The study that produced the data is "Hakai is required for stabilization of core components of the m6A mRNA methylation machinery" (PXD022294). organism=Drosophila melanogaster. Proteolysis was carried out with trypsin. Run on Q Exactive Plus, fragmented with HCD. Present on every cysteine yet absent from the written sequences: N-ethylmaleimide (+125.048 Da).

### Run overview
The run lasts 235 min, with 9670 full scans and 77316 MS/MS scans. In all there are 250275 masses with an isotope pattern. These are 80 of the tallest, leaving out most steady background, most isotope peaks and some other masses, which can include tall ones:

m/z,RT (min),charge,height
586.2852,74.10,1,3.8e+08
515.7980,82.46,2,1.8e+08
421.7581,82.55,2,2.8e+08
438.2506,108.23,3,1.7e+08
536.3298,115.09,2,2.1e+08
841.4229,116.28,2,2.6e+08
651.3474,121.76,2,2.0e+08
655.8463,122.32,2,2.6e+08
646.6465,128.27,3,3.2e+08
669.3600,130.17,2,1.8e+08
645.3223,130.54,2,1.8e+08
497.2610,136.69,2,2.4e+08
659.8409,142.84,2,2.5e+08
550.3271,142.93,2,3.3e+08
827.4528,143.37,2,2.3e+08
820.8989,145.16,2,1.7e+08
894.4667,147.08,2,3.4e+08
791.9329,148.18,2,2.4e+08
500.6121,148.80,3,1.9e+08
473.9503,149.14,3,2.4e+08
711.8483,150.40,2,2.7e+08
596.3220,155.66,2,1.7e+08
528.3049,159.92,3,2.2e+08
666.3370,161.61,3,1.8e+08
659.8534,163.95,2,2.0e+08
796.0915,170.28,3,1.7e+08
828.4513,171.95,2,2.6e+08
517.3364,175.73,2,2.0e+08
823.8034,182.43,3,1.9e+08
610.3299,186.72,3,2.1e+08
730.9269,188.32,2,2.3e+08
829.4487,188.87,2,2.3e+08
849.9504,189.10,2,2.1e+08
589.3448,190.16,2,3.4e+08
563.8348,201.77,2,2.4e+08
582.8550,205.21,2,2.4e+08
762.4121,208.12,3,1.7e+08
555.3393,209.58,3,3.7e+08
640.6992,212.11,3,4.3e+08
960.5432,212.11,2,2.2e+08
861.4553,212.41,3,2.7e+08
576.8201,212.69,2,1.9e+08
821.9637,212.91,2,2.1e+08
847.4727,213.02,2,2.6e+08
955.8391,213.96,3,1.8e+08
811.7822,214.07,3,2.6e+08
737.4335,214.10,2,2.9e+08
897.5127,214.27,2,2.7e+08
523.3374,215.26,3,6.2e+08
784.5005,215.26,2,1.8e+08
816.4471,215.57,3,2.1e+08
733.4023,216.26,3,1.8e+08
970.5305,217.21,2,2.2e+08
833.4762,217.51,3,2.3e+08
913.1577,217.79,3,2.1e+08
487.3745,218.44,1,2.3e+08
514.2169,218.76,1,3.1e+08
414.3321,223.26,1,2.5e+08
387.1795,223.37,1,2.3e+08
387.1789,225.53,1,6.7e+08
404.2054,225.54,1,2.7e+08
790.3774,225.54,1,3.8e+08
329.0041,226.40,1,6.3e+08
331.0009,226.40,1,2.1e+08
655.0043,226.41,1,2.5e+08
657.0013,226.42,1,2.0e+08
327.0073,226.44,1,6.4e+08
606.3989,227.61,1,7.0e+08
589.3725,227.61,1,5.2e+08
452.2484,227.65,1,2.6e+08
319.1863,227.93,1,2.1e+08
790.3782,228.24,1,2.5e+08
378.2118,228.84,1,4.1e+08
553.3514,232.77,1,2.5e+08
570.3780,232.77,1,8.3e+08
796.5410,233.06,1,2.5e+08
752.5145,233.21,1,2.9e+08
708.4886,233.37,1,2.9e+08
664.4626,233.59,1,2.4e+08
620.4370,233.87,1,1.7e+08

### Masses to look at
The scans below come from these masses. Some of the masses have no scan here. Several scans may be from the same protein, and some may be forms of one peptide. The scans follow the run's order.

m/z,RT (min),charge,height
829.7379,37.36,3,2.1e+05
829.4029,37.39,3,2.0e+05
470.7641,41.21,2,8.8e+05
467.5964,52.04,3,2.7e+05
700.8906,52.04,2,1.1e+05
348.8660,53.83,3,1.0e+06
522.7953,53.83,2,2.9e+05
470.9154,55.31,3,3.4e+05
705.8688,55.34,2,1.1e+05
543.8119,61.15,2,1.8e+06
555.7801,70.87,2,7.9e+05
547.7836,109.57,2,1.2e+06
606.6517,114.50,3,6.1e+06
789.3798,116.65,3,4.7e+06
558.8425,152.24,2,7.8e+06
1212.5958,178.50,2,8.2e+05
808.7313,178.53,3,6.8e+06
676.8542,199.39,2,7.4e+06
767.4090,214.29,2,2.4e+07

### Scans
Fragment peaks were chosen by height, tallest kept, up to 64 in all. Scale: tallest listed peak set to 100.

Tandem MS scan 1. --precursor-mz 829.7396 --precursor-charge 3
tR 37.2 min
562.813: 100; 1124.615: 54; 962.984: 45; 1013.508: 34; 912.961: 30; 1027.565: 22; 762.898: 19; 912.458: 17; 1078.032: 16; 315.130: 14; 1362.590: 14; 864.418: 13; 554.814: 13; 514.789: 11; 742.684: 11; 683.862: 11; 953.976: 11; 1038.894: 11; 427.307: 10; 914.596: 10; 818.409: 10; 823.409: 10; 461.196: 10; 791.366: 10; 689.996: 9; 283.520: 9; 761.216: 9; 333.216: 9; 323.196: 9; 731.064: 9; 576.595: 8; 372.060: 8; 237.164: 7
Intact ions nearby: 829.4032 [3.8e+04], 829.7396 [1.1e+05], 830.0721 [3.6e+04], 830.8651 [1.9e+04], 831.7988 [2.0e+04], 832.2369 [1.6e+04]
Likeliest peptide: SGTSQTTGNQGTGANPPANTAAAQKR selected as M+1
Estimated confidence: 90%
Protein: Centrosome-associated zinc finger protein Cp190 (Cp190, Q24478)
Fragment assignments: y10 1027.565; y11 1124.615; y11(2+) 562.813; y14(2+) 683.862; y16(2+) 762.898; y19(2+) 912.458; y20(2+) 962.984; y21(2+) 1013.508; b5 461.196; b15 1362.590; y17-NH3(2+) 818.409; y20-H2O(2+) 953.976; b4-H2O 315.130; p-H2O(3+) 823.409; y19(2+) iso1 912.961

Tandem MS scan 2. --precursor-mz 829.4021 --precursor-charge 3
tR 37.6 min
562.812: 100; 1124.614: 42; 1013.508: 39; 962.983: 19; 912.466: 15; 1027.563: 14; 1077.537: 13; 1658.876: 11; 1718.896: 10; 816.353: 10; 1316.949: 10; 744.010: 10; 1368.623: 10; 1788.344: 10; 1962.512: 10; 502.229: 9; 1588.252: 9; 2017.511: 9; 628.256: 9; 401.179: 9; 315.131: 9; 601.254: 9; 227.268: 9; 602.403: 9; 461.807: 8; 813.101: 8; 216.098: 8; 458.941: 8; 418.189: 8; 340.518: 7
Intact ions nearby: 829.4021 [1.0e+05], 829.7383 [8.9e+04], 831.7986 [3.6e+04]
Likeliest peptide: SGTSQTTGNQGTGANPPANTAAAQKR
Estimated confidence: 60%
Protein: Centrosome-associated zinc finger protein Cp190 (Cp190, Q24478), if the peptide is right
Fragment assignments: y10 1027.563; y11 1124.614; y11(2+) 562.812; y19(2+) 912.466; y20(2+) 962.983; y21(2+) 1013.508; y22(2+) 1077.537; b4-H2O 315.131; b9-H2O 816.353; internal SQ 216.098; internal TGNQ 401.179

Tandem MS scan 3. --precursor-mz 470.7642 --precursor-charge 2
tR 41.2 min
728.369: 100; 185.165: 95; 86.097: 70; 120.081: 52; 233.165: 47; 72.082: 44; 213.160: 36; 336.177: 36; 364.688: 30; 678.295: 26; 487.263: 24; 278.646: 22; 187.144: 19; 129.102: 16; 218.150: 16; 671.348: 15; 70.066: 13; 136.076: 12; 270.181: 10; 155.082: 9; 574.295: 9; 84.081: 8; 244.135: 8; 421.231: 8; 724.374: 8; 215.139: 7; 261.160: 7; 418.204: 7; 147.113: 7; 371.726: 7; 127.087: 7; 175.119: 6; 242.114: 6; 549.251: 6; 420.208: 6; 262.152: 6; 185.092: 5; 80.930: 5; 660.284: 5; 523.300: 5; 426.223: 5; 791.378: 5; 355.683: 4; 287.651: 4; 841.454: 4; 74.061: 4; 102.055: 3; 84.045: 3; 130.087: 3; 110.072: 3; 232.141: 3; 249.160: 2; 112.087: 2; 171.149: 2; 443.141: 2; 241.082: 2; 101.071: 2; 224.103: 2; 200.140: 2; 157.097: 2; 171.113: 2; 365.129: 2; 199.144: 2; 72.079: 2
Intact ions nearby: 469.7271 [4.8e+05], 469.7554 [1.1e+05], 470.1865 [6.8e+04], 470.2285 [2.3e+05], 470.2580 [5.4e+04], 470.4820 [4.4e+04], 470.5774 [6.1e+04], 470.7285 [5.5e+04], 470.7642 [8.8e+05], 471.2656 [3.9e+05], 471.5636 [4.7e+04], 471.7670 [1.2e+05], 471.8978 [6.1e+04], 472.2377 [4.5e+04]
Likeliest peptide: VLGPSPQSR
Estimated confidence: 99%
Protein: Centrosome-associated zinc finger protein Cp190 (Cp190, Q24478)
Fragment assignments: y1 175.119; y2 262.152; y4 487.263; y4(2+) 244.135; y5 574.295; y5(2+) 287.651; y6 671.348; y6(2+) 336.177; y7 728.369; y7(2+) 364.688; y8 841.454; y8(2+) 421.231; b2 213.160; b3 270.181; y5-H2O(2+) 278.646; y7-H2O(2+) 355.683; a2 185.165; internal GP-CO 127.087; internal GP 155.082; internal PS-CO 157.097; internal LG 171.113; internal PS 185.092; internal GPS-H2O 224.103; internal GPS 242.114; Imm-P 70.066; Imm-V 72.082; Imm-Q-NH3 84.045; Imm-L/I 86.097; Imm-Q 101.071; Imm-R-NH3 112.087

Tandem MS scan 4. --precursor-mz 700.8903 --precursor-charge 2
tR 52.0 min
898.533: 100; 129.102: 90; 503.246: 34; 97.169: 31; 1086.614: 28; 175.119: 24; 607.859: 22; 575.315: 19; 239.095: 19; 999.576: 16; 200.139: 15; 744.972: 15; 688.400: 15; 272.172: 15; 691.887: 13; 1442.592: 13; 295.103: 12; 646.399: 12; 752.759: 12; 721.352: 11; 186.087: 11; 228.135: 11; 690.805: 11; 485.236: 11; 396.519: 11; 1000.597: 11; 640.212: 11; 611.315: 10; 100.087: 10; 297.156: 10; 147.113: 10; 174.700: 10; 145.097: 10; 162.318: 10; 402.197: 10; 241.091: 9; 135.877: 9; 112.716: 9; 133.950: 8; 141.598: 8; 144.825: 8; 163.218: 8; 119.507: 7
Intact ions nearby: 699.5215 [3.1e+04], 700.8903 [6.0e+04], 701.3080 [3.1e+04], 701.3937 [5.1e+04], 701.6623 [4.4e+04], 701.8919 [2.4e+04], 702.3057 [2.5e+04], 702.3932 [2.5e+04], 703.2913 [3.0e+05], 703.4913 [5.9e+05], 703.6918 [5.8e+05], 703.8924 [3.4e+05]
Likeliest peptide: ADKSTPLITAQQK
Estimated confidence: 99%
Protein: Centrosome-associated zinc finger protein Cp190 (Cp190, Q24478)
Fragment assignments: y1 147.113; y5 575.315; y6 688.400; y8 898.533; y9 999.576; y10 1086.614; y11(2+) 607.859; b4 402.197; b5 503.246; y1-H2O 129.102; b3-H2O 297.156; b5-H2O 485.236; p-H2O(2+) 691.887

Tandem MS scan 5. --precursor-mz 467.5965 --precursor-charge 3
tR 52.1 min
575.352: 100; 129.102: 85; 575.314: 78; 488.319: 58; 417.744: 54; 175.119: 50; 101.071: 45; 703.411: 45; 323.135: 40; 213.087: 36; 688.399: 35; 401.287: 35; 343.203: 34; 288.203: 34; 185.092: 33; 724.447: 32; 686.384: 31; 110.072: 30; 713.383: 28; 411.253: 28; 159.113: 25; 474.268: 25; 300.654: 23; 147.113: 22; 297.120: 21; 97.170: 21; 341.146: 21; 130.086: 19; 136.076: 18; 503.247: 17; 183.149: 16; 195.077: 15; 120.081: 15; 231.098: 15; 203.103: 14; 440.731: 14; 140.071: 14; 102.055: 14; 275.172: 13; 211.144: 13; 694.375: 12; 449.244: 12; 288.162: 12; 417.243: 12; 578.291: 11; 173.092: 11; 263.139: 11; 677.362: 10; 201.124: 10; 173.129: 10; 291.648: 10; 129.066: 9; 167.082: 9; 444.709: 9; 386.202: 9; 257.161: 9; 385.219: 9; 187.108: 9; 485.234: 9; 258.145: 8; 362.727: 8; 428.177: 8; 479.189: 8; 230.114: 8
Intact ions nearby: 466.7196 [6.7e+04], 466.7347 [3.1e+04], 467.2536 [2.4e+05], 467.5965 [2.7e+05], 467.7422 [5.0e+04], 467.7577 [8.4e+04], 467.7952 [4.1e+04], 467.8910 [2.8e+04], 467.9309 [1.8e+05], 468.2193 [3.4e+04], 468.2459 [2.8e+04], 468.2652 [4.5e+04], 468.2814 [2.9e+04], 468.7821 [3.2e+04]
The same neutral mass as scan 4, at another charge and at about the same time. The peaks in common include scan 4's b5, y1, y5 and y6.
Likeliest peptide: ADKSTPLITAQQK
Estimated confidence: 99%
Protein: Centrosome-associated zinc finger protein Cp190 (Cp190, Q24478)
Fragment assignments: y1 147.113; y2 275.172; y4 474.268; y5 575.314; y5(2+) 288.162; y6 688.399; b5 503.247; b6(2+) 300.654; b7 713.383; y1-H2O 129.102; y1-NH3 130.086; y2-H2O 257.161; y2-NH3 258.145; y3-H2O 385.219; y3-NH3 386.202; b5-H2O 485.234; b6-H2O(2+) 291.648; Imm-Q 101.071

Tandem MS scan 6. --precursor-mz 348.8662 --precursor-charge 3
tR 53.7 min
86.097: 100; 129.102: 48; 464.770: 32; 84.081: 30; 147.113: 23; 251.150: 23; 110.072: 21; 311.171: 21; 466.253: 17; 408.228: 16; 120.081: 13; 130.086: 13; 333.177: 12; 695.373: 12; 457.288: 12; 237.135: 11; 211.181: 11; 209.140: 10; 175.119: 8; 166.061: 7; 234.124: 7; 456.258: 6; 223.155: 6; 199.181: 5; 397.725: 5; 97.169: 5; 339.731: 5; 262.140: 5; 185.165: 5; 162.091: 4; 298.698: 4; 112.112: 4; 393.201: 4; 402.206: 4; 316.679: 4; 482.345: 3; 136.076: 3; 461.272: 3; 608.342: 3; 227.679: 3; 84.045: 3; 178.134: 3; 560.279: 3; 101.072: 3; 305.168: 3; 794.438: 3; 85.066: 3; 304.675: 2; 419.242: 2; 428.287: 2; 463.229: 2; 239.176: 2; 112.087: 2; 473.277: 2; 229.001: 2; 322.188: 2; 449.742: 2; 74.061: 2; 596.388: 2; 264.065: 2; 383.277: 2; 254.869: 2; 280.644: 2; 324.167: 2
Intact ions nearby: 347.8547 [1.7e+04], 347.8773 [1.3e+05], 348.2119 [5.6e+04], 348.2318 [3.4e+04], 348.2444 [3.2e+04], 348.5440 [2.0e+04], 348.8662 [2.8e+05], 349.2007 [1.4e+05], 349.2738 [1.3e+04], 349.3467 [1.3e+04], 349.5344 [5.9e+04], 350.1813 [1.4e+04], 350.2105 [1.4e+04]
Likeliest peptide: LHVSFKADK
Estimated confidence: 99%
Protein: Centrosome-associated zinc finger protein Cp190 (Cp190, Q24478)
Fragment assignments: y1 147.113; y1(2+) 74.061; y2 262.140; y3 333.177; y4 461.272; y5 608.342; y5(2+) 304.675; y6 695.373; y7 794.438; y7(2+) 397.725; y8(2+) 466.253; y8(3+) 311.171; b2 251.150; b8(2+) 449.742; y1-H2O 129.102; y1-NH3 130.086; b4-H2O 419.242; a2 223.155; internal HV-CO 209.140; internal HV 237.135; internal HVS 324.167; Imm-K-NH3 84.081; Imm-L/I 86.097; Imm-H 110.072; Imm-F 120.081

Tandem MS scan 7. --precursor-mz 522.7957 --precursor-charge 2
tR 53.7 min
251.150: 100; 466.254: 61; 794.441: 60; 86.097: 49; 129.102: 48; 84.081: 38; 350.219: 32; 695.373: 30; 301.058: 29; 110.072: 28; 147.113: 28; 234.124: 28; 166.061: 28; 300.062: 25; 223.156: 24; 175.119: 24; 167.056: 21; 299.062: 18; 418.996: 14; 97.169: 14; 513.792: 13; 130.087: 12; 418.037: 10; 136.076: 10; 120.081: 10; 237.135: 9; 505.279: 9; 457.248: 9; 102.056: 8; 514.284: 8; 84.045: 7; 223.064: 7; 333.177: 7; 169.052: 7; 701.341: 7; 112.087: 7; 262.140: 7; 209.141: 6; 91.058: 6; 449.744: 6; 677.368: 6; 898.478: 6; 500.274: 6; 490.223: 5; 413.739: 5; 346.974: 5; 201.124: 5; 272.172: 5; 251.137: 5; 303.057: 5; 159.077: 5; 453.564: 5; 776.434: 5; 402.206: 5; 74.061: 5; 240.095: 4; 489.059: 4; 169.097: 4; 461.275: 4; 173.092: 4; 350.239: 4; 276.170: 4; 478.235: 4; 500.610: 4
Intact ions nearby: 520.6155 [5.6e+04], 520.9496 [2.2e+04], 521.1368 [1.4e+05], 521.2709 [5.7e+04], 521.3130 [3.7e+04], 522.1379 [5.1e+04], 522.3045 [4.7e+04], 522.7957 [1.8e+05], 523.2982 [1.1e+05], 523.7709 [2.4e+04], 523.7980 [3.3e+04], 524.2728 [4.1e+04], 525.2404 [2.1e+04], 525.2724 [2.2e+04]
The same neutral mass as scan 6, in a different charge state and at about the same time. The peaks in common include that scan's b8(2+), y1, y2, y3, y4, y6, y7 and y8(2+).
Likeliest peptide: LHVSFKADK
Estimated confidence: 99%
Protein: Centrosome-associated zinc finger protein Cp190 (Cp190, Q24478)
Fragment assignments: y1 147.113; y2 262.140; y3 333.177; y4 461.275; y6 695.373; y7 794.441; y8(2+) 466.254; b2 251.150; b3 350.219; b8 898.478; b8(2+) 449.744; y1-H2O 129.102; y1-NH3 130.087; y6-H2O 677.368; y7-H2O 776.434; y8-H2O(2+) 457.248; a2 223.156; p-H2O(2+) 513.792; p-NH3(2+) 514.284; internal HV-CO 209.141; internal HV 237.135; internal FK 276.170; Imm-K-NH3 84.081; Imm-L/I 86.097; Imm-H 110.072; Imm-F 120.081

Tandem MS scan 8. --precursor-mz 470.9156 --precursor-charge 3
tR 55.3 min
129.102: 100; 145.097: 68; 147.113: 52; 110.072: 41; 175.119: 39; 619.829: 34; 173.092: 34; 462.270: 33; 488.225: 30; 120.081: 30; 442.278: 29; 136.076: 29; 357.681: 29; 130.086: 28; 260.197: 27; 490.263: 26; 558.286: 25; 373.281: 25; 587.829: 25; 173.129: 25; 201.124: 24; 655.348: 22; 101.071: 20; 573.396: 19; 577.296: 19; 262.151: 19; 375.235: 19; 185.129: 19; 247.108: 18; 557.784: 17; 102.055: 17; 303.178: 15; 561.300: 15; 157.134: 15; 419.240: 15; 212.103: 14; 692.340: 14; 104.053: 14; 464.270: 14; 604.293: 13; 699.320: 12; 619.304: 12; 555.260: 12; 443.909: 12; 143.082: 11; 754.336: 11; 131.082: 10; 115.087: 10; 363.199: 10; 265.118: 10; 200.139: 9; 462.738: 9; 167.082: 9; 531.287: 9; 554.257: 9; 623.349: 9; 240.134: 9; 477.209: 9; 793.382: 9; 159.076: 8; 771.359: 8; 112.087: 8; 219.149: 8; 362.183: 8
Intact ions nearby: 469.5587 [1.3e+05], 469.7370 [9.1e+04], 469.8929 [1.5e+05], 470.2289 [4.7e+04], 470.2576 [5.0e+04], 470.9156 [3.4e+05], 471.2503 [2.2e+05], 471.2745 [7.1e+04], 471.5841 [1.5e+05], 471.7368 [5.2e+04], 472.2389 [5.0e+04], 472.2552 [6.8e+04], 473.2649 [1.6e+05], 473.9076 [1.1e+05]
Likeliest peptide: TAKEM[Oxidation]NM[Oxidation]TVLLK
Estimated confidence: 99%
Protein: Centrosome-associated zinc finger protein Cp190 (Cp190, Q24478)
Fragment assignments: y1 147.113; y2 260.197; y3 373.281; y5 573.396; y10(2+) 619.829; y11(2+) 655.348; b2 173.092; y1-H2O 129.102; y1-NH3 130.086; y10-CH4SO(2+) 587.829; y11-CH4SO(2+) 623.349; a2 145.097; Imm-E 102.055; Imm-M 104.053

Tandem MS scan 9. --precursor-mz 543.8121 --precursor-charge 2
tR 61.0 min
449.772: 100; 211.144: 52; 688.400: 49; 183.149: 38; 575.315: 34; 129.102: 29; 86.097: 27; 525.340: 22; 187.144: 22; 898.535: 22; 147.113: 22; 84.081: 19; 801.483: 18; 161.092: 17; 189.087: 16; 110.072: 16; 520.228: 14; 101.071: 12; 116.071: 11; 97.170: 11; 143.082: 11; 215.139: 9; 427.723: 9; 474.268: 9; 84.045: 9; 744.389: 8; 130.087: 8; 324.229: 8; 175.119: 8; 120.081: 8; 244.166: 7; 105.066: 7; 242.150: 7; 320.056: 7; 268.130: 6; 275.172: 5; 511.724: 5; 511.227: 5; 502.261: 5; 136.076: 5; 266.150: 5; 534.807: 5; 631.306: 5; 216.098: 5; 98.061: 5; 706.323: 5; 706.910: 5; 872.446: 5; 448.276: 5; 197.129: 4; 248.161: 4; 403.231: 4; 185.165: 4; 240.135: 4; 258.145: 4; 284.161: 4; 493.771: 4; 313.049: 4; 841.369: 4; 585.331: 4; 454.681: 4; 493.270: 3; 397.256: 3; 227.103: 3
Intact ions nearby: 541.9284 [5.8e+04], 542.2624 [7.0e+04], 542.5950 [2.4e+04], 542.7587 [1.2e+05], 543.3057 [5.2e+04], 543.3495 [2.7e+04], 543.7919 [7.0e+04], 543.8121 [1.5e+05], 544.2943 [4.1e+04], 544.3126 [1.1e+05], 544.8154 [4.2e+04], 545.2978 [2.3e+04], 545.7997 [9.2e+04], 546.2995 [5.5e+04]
Against scan 4, this peptide measures about 314.16 Da lighter. Shared peaks include scan 4's y1, y5, y6 and y8. Shifted by that mass: that scan's b5 to 189.087 (b2 here).
Likeliest peptide: STPLITAQQK
Estimated confidence: 99%
Protein: Centrosome-associated zinc finger protein Cp190 (Cp190, Q24478)
Fragment assignments: y1 147.113; y2 275.172; y3 403.231; y4 474.268; y5 575.315; y6 688.400; y7 801.483; y8 898.535; y8(2+) 449.772; b2 189.087; y1-H2O 129.102; y1-NH3 130.087; b3-H2O 268.130; a2 161.092; a3 258.145; p-H2O(2+) 534.807; internal PL-CO 183.149; internal IT-CO 187.144; internal IT-H2O 197.129; internal PL 211.144; internal IT 215.139; internal PLI 324.229; Imm-Q-NH3 84.045; Imm-K-NH3 84.081; Imm-L/I 86.097; Imm-Q 101.071

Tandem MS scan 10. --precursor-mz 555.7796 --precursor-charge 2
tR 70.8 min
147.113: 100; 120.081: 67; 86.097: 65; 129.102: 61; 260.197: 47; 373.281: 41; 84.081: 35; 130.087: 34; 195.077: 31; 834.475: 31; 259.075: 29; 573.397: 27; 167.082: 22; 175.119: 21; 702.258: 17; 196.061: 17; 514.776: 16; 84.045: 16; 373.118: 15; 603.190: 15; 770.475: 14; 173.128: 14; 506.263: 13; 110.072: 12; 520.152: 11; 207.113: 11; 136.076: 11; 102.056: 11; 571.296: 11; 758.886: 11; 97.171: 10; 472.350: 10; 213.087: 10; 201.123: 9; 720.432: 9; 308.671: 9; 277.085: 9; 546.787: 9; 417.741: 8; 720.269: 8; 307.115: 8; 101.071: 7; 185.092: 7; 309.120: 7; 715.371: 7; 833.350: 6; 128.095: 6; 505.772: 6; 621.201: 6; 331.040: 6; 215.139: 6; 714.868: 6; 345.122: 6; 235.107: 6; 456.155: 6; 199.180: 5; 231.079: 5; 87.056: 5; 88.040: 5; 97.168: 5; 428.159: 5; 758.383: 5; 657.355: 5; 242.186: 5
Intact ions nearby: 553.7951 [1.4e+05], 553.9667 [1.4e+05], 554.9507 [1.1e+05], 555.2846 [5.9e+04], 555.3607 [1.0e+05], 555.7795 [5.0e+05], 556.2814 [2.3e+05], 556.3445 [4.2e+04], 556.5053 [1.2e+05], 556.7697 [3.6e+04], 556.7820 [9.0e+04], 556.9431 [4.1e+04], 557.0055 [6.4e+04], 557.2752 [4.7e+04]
Against scan 8, this peptide measures about 300.18 Da lighter. Recurring here: that scan's y1, y2, y3 and y5.
Likeliest peptide: EM[Oxidation]NM[Oxidation]TVLLK
Estimated confidence: 99%
Protein: Centrosome-associated zinc finger protein Cp190 (Cp190, Q24478)
Fragment assignments: y1 147.113; y2 260.197; y3 373.281; y4 472.350; y5 573.397; y6 720.432; y7 834.475; y7(2+) 417.741; b2 277.085; y1-H2O 129.102; y1-NH3 130.087; y2-H2O 242.186; y7-CH4SO 770.475; b2-CH4SO 213.087; b2-H2O 259.075; b3-H2O 373.118; b4-H2O 520.152; b5-H2O 621.201; b6-H2O 720.269; b7-H2O 833.350; a1 102.056; internal TV-CO 173.128; internal TV 201.123; Imm-E-H2O 84.045; Imm-K-NH3 84.081; Imm-L/I 86.097; Imm-N 87.056

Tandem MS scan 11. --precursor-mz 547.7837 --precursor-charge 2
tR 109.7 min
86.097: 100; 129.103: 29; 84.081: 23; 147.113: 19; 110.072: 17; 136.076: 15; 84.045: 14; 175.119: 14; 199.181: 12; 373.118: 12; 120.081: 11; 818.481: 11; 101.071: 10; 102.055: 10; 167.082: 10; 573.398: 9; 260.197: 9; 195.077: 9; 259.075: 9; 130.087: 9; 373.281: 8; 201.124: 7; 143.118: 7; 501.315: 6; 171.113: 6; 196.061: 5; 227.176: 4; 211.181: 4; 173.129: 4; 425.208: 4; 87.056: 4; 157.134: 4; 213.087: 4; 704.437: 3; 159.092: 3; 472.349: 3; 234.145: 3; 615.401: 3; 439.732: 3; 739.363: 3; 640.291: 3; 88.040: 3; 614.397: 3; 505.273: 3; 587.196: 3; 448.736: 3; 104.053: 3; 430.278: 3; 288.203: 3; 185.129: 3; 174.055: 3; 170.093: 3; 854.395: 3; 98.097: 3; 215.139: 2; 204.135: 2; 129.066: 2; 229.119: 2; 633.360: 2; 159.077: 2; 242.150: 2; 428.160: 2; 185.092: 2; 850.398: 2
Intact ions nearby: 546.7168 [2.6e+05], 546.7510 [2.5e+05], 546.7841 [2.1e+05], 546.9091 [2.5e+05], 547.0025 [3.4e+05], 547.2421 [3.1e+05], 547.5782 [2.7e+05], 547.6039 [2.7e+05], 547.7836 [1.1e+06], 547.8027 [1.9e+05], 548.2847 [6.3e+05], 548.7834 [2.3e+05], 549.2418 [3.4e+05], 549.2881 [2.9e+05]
Against scan 10, this peptide measures about 15.99 Da lighter. The peaks in common include that scan's y1, y2, y3, y4 and y5. Moved by the same mass: that scan's y6 to 704.437, y7 to 818.481.
Likeliest peptide: EM[Oxidation]NMTVLLK
Estimated confidence: 99%
Protein: Centrosome-associated zinc finger protein Cp190 (Cp190, Q24478)
Fragment assignments: y1 147.113; y2 260.197; y3 373.281; y4 472.349; y5 573.398; y6 704.437; y7 818.481; y1-H2O 129.103; y1-NH3 130.087; b2-CH4SO 213.087; b2-H2O 259.075; b3-H2O 373.118; a1 102.055; internal TV-CO 173.129; internal LL-CO 199.181; internal TV 201.124; internal LL 227.176; Imm-E-H2O 84.045; Imm-K-NH3 84.081; Imm-L/I 86.097; Imm-N 87.056; Imm-M 104.053

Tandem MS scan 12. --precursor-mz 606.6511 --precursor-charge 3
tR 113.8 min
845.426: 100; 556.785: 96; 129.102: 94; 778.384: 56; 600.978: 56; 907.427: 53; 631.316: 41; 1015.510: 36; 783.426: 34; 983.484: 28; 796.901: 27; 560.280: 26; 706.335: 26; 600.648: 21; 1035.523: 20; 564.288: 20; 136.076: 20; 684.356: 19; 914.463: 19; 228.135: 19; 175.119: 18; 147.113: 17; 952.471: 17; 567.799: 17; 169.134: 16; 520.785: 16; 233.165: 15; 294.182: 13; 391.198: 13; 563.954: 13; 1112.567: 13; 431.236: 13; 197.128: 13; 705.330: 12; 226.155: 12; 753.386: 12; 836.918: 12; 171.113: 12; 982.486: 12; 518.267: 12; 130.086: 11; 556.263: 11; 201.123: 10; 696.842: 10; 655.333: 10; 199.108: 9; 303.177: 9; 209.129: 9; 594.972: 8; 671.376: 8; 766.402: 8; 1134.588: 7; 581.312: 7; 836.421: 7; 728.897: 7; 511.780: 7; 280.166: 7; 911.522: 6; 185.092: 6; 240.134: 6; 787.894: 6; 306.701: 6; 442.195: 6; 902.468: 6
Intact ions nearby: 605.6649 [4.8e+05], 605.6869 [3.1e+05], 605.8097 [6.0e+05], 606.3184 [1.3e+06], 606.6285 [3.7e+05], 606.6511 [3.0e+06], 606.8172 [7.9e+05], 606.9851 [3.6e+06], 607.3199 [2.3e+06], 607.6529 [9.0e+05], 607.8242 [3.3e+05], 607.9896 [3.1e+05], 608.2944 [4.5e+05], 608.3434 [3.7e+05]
Likeliest peptide: KPSLEEVKEFAEQQR
Estimated confidence: 99%
Protein: Centrosome-associated zinc finger protein Cp190 (Cp190, Q24478)
Fragment assignments: y1 175.119; y2 303.177; y3 431.236; y4 560.280; y5 631.316; y6 778.384; y7 907.427; y8 1035.523; y8(2+) 518.267; y9 1134.588; y9(2+) 567.799; y11(2+) 696.842; y12(2+) 753.386; y13(2+) 796.901; y14(2+) 845.426; y14(3+) 563.954; b2 226.155; b6 684.356; b7 783.426; b8 911.522; b9(2+) 520.785; y13-H2O(2+) 787.894; y14-H2O(2+) 836.421; y14-NH3(2+) 836.918; b2-NH3 209.129; b7-NH3 766.402; b9-H2O(2+) 511.780; p-H2O(3+) 600.648; p-NH3(3+) 600.978; internal PS 185.092; internal SL 201.123; internal PSLEE 556.263; internal PSLEEV 655.333; y14(3+) iso1 564.288

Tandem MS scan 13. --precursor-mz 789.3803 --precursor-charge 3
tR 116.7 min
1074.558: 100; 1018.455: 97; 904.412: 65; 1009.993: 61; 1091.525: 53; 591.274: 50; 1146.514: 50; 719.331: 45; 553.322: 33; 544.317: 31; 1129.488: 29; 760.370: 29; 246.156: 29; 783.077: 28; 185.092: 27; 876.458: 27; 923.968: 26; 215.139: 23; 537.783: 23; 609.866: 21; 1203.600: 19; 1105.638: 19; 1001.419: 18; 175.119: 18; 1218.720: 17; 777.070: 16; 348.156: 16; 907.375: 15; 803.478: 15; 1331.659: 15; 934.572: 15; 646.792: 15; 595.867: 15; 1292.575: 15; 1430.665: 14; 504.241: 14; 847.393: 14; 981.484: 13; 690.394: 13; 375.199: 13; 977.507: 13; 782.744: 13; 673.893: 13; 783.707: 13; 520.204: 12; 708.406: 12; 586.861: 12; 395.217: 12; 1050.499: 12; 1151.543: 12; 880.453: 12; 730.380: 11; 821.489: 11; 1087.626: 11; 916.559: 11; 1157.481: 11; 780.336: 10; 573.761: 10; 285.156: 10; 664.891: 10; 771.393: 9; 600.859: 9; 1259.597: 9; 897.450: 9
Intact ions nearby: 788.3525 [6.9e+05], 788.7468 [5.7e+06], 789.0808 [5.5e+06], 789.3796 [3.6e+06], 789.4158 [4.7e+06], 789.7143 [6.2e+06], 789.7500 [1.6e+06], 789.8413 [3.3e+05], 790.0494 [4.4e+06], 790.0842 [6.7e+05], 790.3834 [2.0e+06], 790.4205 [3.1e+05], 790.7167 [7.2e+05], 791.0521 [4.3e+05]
Likeliest peptide: SPYGDSSNVKQEPTSPFEQLR
Estimated confidence: 99%
Protein: Centrosome-associated zinc finger protein Cp190 (Cp190, Q24478)
Fragment assignments: y1 175.119; y6(2+) 395.217; y7 876.458; y8 977.507; y9 1074.558; y9(2+) 537.783; y10 1203.600; y11 1331.659; y12(2+) 730.380; y15(2+) 880.453; y16(2+) 923.968; y17(2+) 981.484; y18(2+) 1009.993; y19(2+) 1091.525; y20(3+) 760.370; b2 185.092; b3 348.156; b5 520.204; b9 907.375; b12 1292.575; b12(2+) 646.792; b10-NH3 1018.455; b11-NH3 1146.514; b11-NH3(2+) 573.761; p-NH3(3+) 783.707
Probably mixed in: ELKVTHLLGNIQNGQQSEEAR (3+, m/z 788.75): y2 246.156; y3 375.199; y4 504.241; y5 591.274; b6 708.406; y6 719.331; b7 821.489; y7 847.393; y8 904.412; b8 934.572; b10 1105.638; b11 1218.720; y11 1259.597; y13 1430.665

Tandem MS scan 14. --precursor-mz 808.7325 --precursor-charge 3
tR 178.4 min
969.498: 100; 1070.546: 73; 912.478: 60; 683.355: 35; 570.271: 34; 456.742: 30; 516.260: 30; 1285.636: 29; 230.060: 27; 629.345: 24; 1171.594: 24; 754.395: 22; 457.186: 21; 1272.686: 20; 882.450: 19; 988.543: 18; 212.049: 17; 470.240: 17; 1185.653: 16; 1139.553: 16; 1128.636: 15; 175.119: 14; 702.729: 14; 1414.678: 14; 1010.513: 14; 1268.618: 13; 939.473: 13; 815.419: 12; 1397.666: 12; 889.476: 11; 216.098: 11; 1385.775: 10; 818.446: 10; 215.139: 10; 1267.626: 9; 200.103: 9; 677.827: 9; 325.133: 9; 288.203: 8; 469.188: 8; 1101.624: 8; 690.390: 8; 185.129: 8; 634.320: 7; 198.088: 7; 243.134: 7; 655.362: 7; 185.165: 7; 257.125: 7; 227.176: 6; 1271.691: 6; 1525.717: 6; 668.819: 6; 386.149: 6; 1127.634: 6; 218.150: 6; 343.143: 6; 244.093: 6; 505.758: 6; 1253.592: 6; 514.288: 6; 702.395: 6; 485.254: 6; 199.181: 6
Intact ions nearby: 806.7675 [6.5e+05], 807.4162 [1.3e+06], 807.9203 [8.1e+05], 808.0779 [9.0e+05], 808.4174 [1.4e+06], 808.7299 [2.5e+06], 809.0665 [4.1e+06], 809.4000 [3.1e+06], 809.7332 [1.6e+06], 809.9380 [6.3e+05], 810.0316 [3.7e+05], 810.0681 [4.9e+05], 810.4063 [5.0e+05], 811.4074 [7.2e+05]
Likeliest peptide: TM[Oxidation]HALIAQGAENTTGPWLCLR
Estimated confidence: 99%
Protein: Centrosome-associated zinc finger protein Cp190 (Cp190, Q24478)
Fragment assignments: y1 175.119; y2 288.203; y3 516.260; y4 629.345; y5 815.419; y6 912.478; y6(2+) 456.742; y7 969.498; y7(2+) 485.254; y8 1070.546; y9 1171.594; y10 1285.636; y11 1414.678; b3 386.149; b4 457.186; b5 570.271; b6 683.355; b7 754.395; b8 882.450; b9 939.473; b9(2+) 470.240; b10 1010.513; b10(2+) 505.758; b11 1139.553; b12 1253.592; b13(2+) 677.827; y10-H2O 1267.626; y10-NH3 1268.618; y10-H2O(2+) 634.320; y13-NH3 1525.717; b7-CH4SO 690.390; b13-H2O(2+) 668.819; a6 655.362; internal AL 185.129; internal NT-H2O 198.088; internal LI-CO 199.181; internal AQ 200.103; internal NT 216.098; internal LI 227.176; internal EN 244.093; internal AQG 257.125

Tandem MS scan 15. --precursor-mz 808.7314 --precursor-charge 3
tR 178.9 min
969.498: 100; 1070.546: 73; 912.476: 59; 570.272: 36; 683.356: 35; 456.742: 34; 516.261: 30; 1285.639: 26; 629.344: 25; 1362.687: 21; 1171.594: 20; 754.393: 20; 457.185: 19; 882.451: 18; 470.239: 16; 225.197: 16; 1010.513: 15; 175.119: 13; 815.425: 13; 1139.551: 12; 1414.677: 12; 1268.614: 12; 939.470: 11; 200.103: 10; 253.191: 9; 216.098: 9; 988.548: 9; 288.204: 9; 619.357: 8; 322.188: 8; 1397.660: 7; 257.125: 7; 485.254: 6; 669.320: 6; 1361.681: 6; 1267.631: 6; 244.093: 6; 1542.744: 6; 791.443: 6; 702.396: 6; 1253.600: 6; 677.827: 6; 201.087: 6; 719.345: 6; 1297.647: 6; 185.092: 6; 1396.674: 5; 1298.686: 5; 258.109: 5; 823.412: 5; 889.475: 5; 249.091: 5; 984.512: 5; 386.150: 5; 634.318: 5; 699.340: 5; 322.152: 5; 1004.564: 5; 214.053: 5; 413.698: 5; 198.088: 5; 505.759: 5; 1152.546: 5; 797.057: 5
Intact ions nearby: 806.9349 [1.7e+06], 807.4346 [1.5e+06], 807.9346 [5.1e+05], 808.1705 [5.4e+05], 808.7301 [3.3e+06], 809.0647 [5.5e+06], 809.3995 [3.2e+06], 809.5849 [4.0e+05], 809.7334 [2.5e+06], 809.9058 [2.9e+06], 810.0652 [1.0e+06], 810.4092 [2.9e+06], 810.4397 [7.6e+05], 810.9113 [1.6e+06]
The same precursor as scan 14 and at about the same time. Shared peaks include that scan's y6, y6(2+), y7, y7(2+), y8, y9, y10 and y11.
Likeliest peptide: TM[Oxidation]HALIAQGAENTTGPWLCLR
Estimated confidence: 99%
Protein: Centrosome-associated zinc finger protein Cp190 (Cp190, Q24478)
Fragment assignments: y1 175.119; y2 288.204; y3 516.261; y4 629.344; y5 815.425; y6 912.476; y6(2+) 456.742; y7 969.498; y7(2+) 485.254; y8 1070.546; y9 1171.594; y10 1285.639; y11 1414.677; y13 1542.744; y17(2+) 984.512; b2 249.091; b3 386.150; b4 457.185; b5 570.272; b6 683.356; b7 754.393; b8 882.451; b9 939.470; b9(2+) 470.239; b10 1010.513; b10(2+) 505.759; b11 1139.551; b12 1253.600; b13(2+) 677.827; y10-H2O 1267.631; y10-NH3 1268.614; y10-H2O(2+) 634.318; y11-H2O 1396.674; y11-NH3 1397.660; b2-CH4SO 185.092; b3-CH4SO 322.152; b6-CH4SO 619.357; b14-H2O(2+) 719.345; internal NT-H2O 198.088; internal AQ 200.103; internal AE 201.087; internal NT 216.098; internal EN 244.093; internal AQG 257.125; internal GAE 258.109; internal HAL 322.188

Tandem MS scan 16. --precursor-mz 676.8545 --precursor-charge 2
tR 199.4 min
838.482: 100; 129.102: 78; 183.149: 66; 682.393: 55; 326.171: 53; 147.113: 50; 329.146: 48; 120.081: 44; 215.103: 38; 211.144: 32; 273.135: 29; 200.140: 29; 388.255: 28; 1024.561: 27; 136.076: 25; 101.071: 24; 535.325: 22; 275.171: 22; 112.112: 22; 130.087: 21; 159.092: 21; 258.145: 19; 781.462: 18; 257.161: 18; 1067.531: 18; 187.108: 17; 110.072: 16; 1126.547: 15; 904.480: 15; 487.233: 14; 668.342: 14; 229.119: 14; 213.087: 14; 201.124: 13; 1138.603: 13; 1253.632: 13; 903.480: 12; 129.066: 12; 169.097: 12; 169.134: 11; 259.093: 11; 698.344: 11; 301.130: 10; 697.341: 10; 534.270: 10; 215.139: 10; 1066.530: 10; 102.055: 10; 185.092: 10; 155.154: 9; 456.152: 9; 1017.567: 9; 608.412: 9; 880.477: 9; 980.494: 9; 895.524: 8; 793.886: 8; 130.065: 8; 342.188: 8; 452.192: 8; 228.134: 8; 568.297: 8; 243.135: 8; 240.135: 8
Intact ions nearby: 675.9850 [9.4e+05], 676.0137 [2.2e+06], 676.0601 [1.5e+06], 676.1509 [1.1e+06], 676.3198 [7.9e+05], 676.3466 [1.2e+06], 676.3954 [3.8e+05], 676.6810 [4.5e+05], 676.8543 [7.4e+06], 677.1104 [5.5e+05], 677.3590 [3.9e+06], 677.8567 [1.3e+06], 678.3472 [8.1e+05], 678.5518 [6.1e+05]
Likeliest peptide: VDNWGVFFLQK
Estimated confidence: 99%
Protein: Centrosome-associated zinc finger protein Cp190 (Cp190, Q24478)
Fragment assignments: y1 147.113; y2 275.171; y3 388.255; y4 535.325; y5 682.393; y6 781.462; y7 838.482; y8 1024.561; y9 1138.603; y10 1253.632; b2 215.103; b3 329.146; y1-H2O 129.102; y1-NH3 130.087; y2-H2O 257.161; y2-NH3 258.145; a2 187.108; p-NH3(2+) 668.342; internal NW-CO 273.135; internal NW 301.130; Imm-Q 101.071; Imm-F 120.081; Imm-W 159.092

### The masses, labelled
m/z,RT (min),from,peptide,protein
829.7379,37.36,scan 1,SGTSQTTGNQGTGANPPANTAAAQKR selected as M+1,Cp190
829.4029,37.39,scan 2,SGTSQTTGNQGTGANPPANTAAAQKR (uncertain),"Cp190, if the peptide is right"
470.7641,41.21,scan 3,VLGPSPQSR,Cp190
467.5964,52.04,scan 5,ADKSTPLITAQQK,Cp190
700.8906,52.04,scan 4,ADKSTPLITAQQK,Cp190
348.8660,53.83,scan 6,LHVSFKADK,Cp190
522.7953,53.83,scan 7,LHVSFKADK,Cp190
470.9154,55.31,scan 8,TAKEM[Oxidation]NM[Oxidation]TVLLK,Cp190
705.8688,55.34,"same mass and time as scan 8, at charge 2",TAKEM[Oxidation]NM[Oxidation]TVLLK,Cp190
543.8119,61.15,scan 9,STPLITAQQK,Cp190
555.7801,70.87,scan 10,EM[Oxidation]NM[Oxidation]TVLLK,Cp190
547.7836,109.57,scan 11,EM[Oxidation]NMTVLLK,Cp190
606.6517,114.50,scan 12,KPSLEEVKEFAEQQR,Cp190
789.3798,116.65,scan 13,SPYGDSSNVKQEPTSPFEQLR,Cp190
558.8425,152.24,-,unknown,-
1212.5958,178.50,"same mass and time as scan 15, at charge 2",TM[Oxidation]HALIAQGAENTTGPWLCLR,Cp190
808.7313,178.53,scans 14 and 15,TM[Oxidation]HALIAQGAENTTGPWLCLR,Cp190
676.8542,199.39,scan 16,VDNWGVFFLQK,Cp190
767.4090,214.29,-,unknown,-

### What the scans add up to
- Scans 1, 3, 4, 5, 6, 7, 8, 9, 10, 11, 12, 13, 14, 15 and 16: 11 peptides of Centrosome-associated zinc finger protein Cp190 (Cp190, Q24478). These scans cover residues 9-19, 106-117, 158-166, 197-217, 238-252, 397-415, 423-448 and 454-474 of its 1096 residues. Scan 2 may belong here too.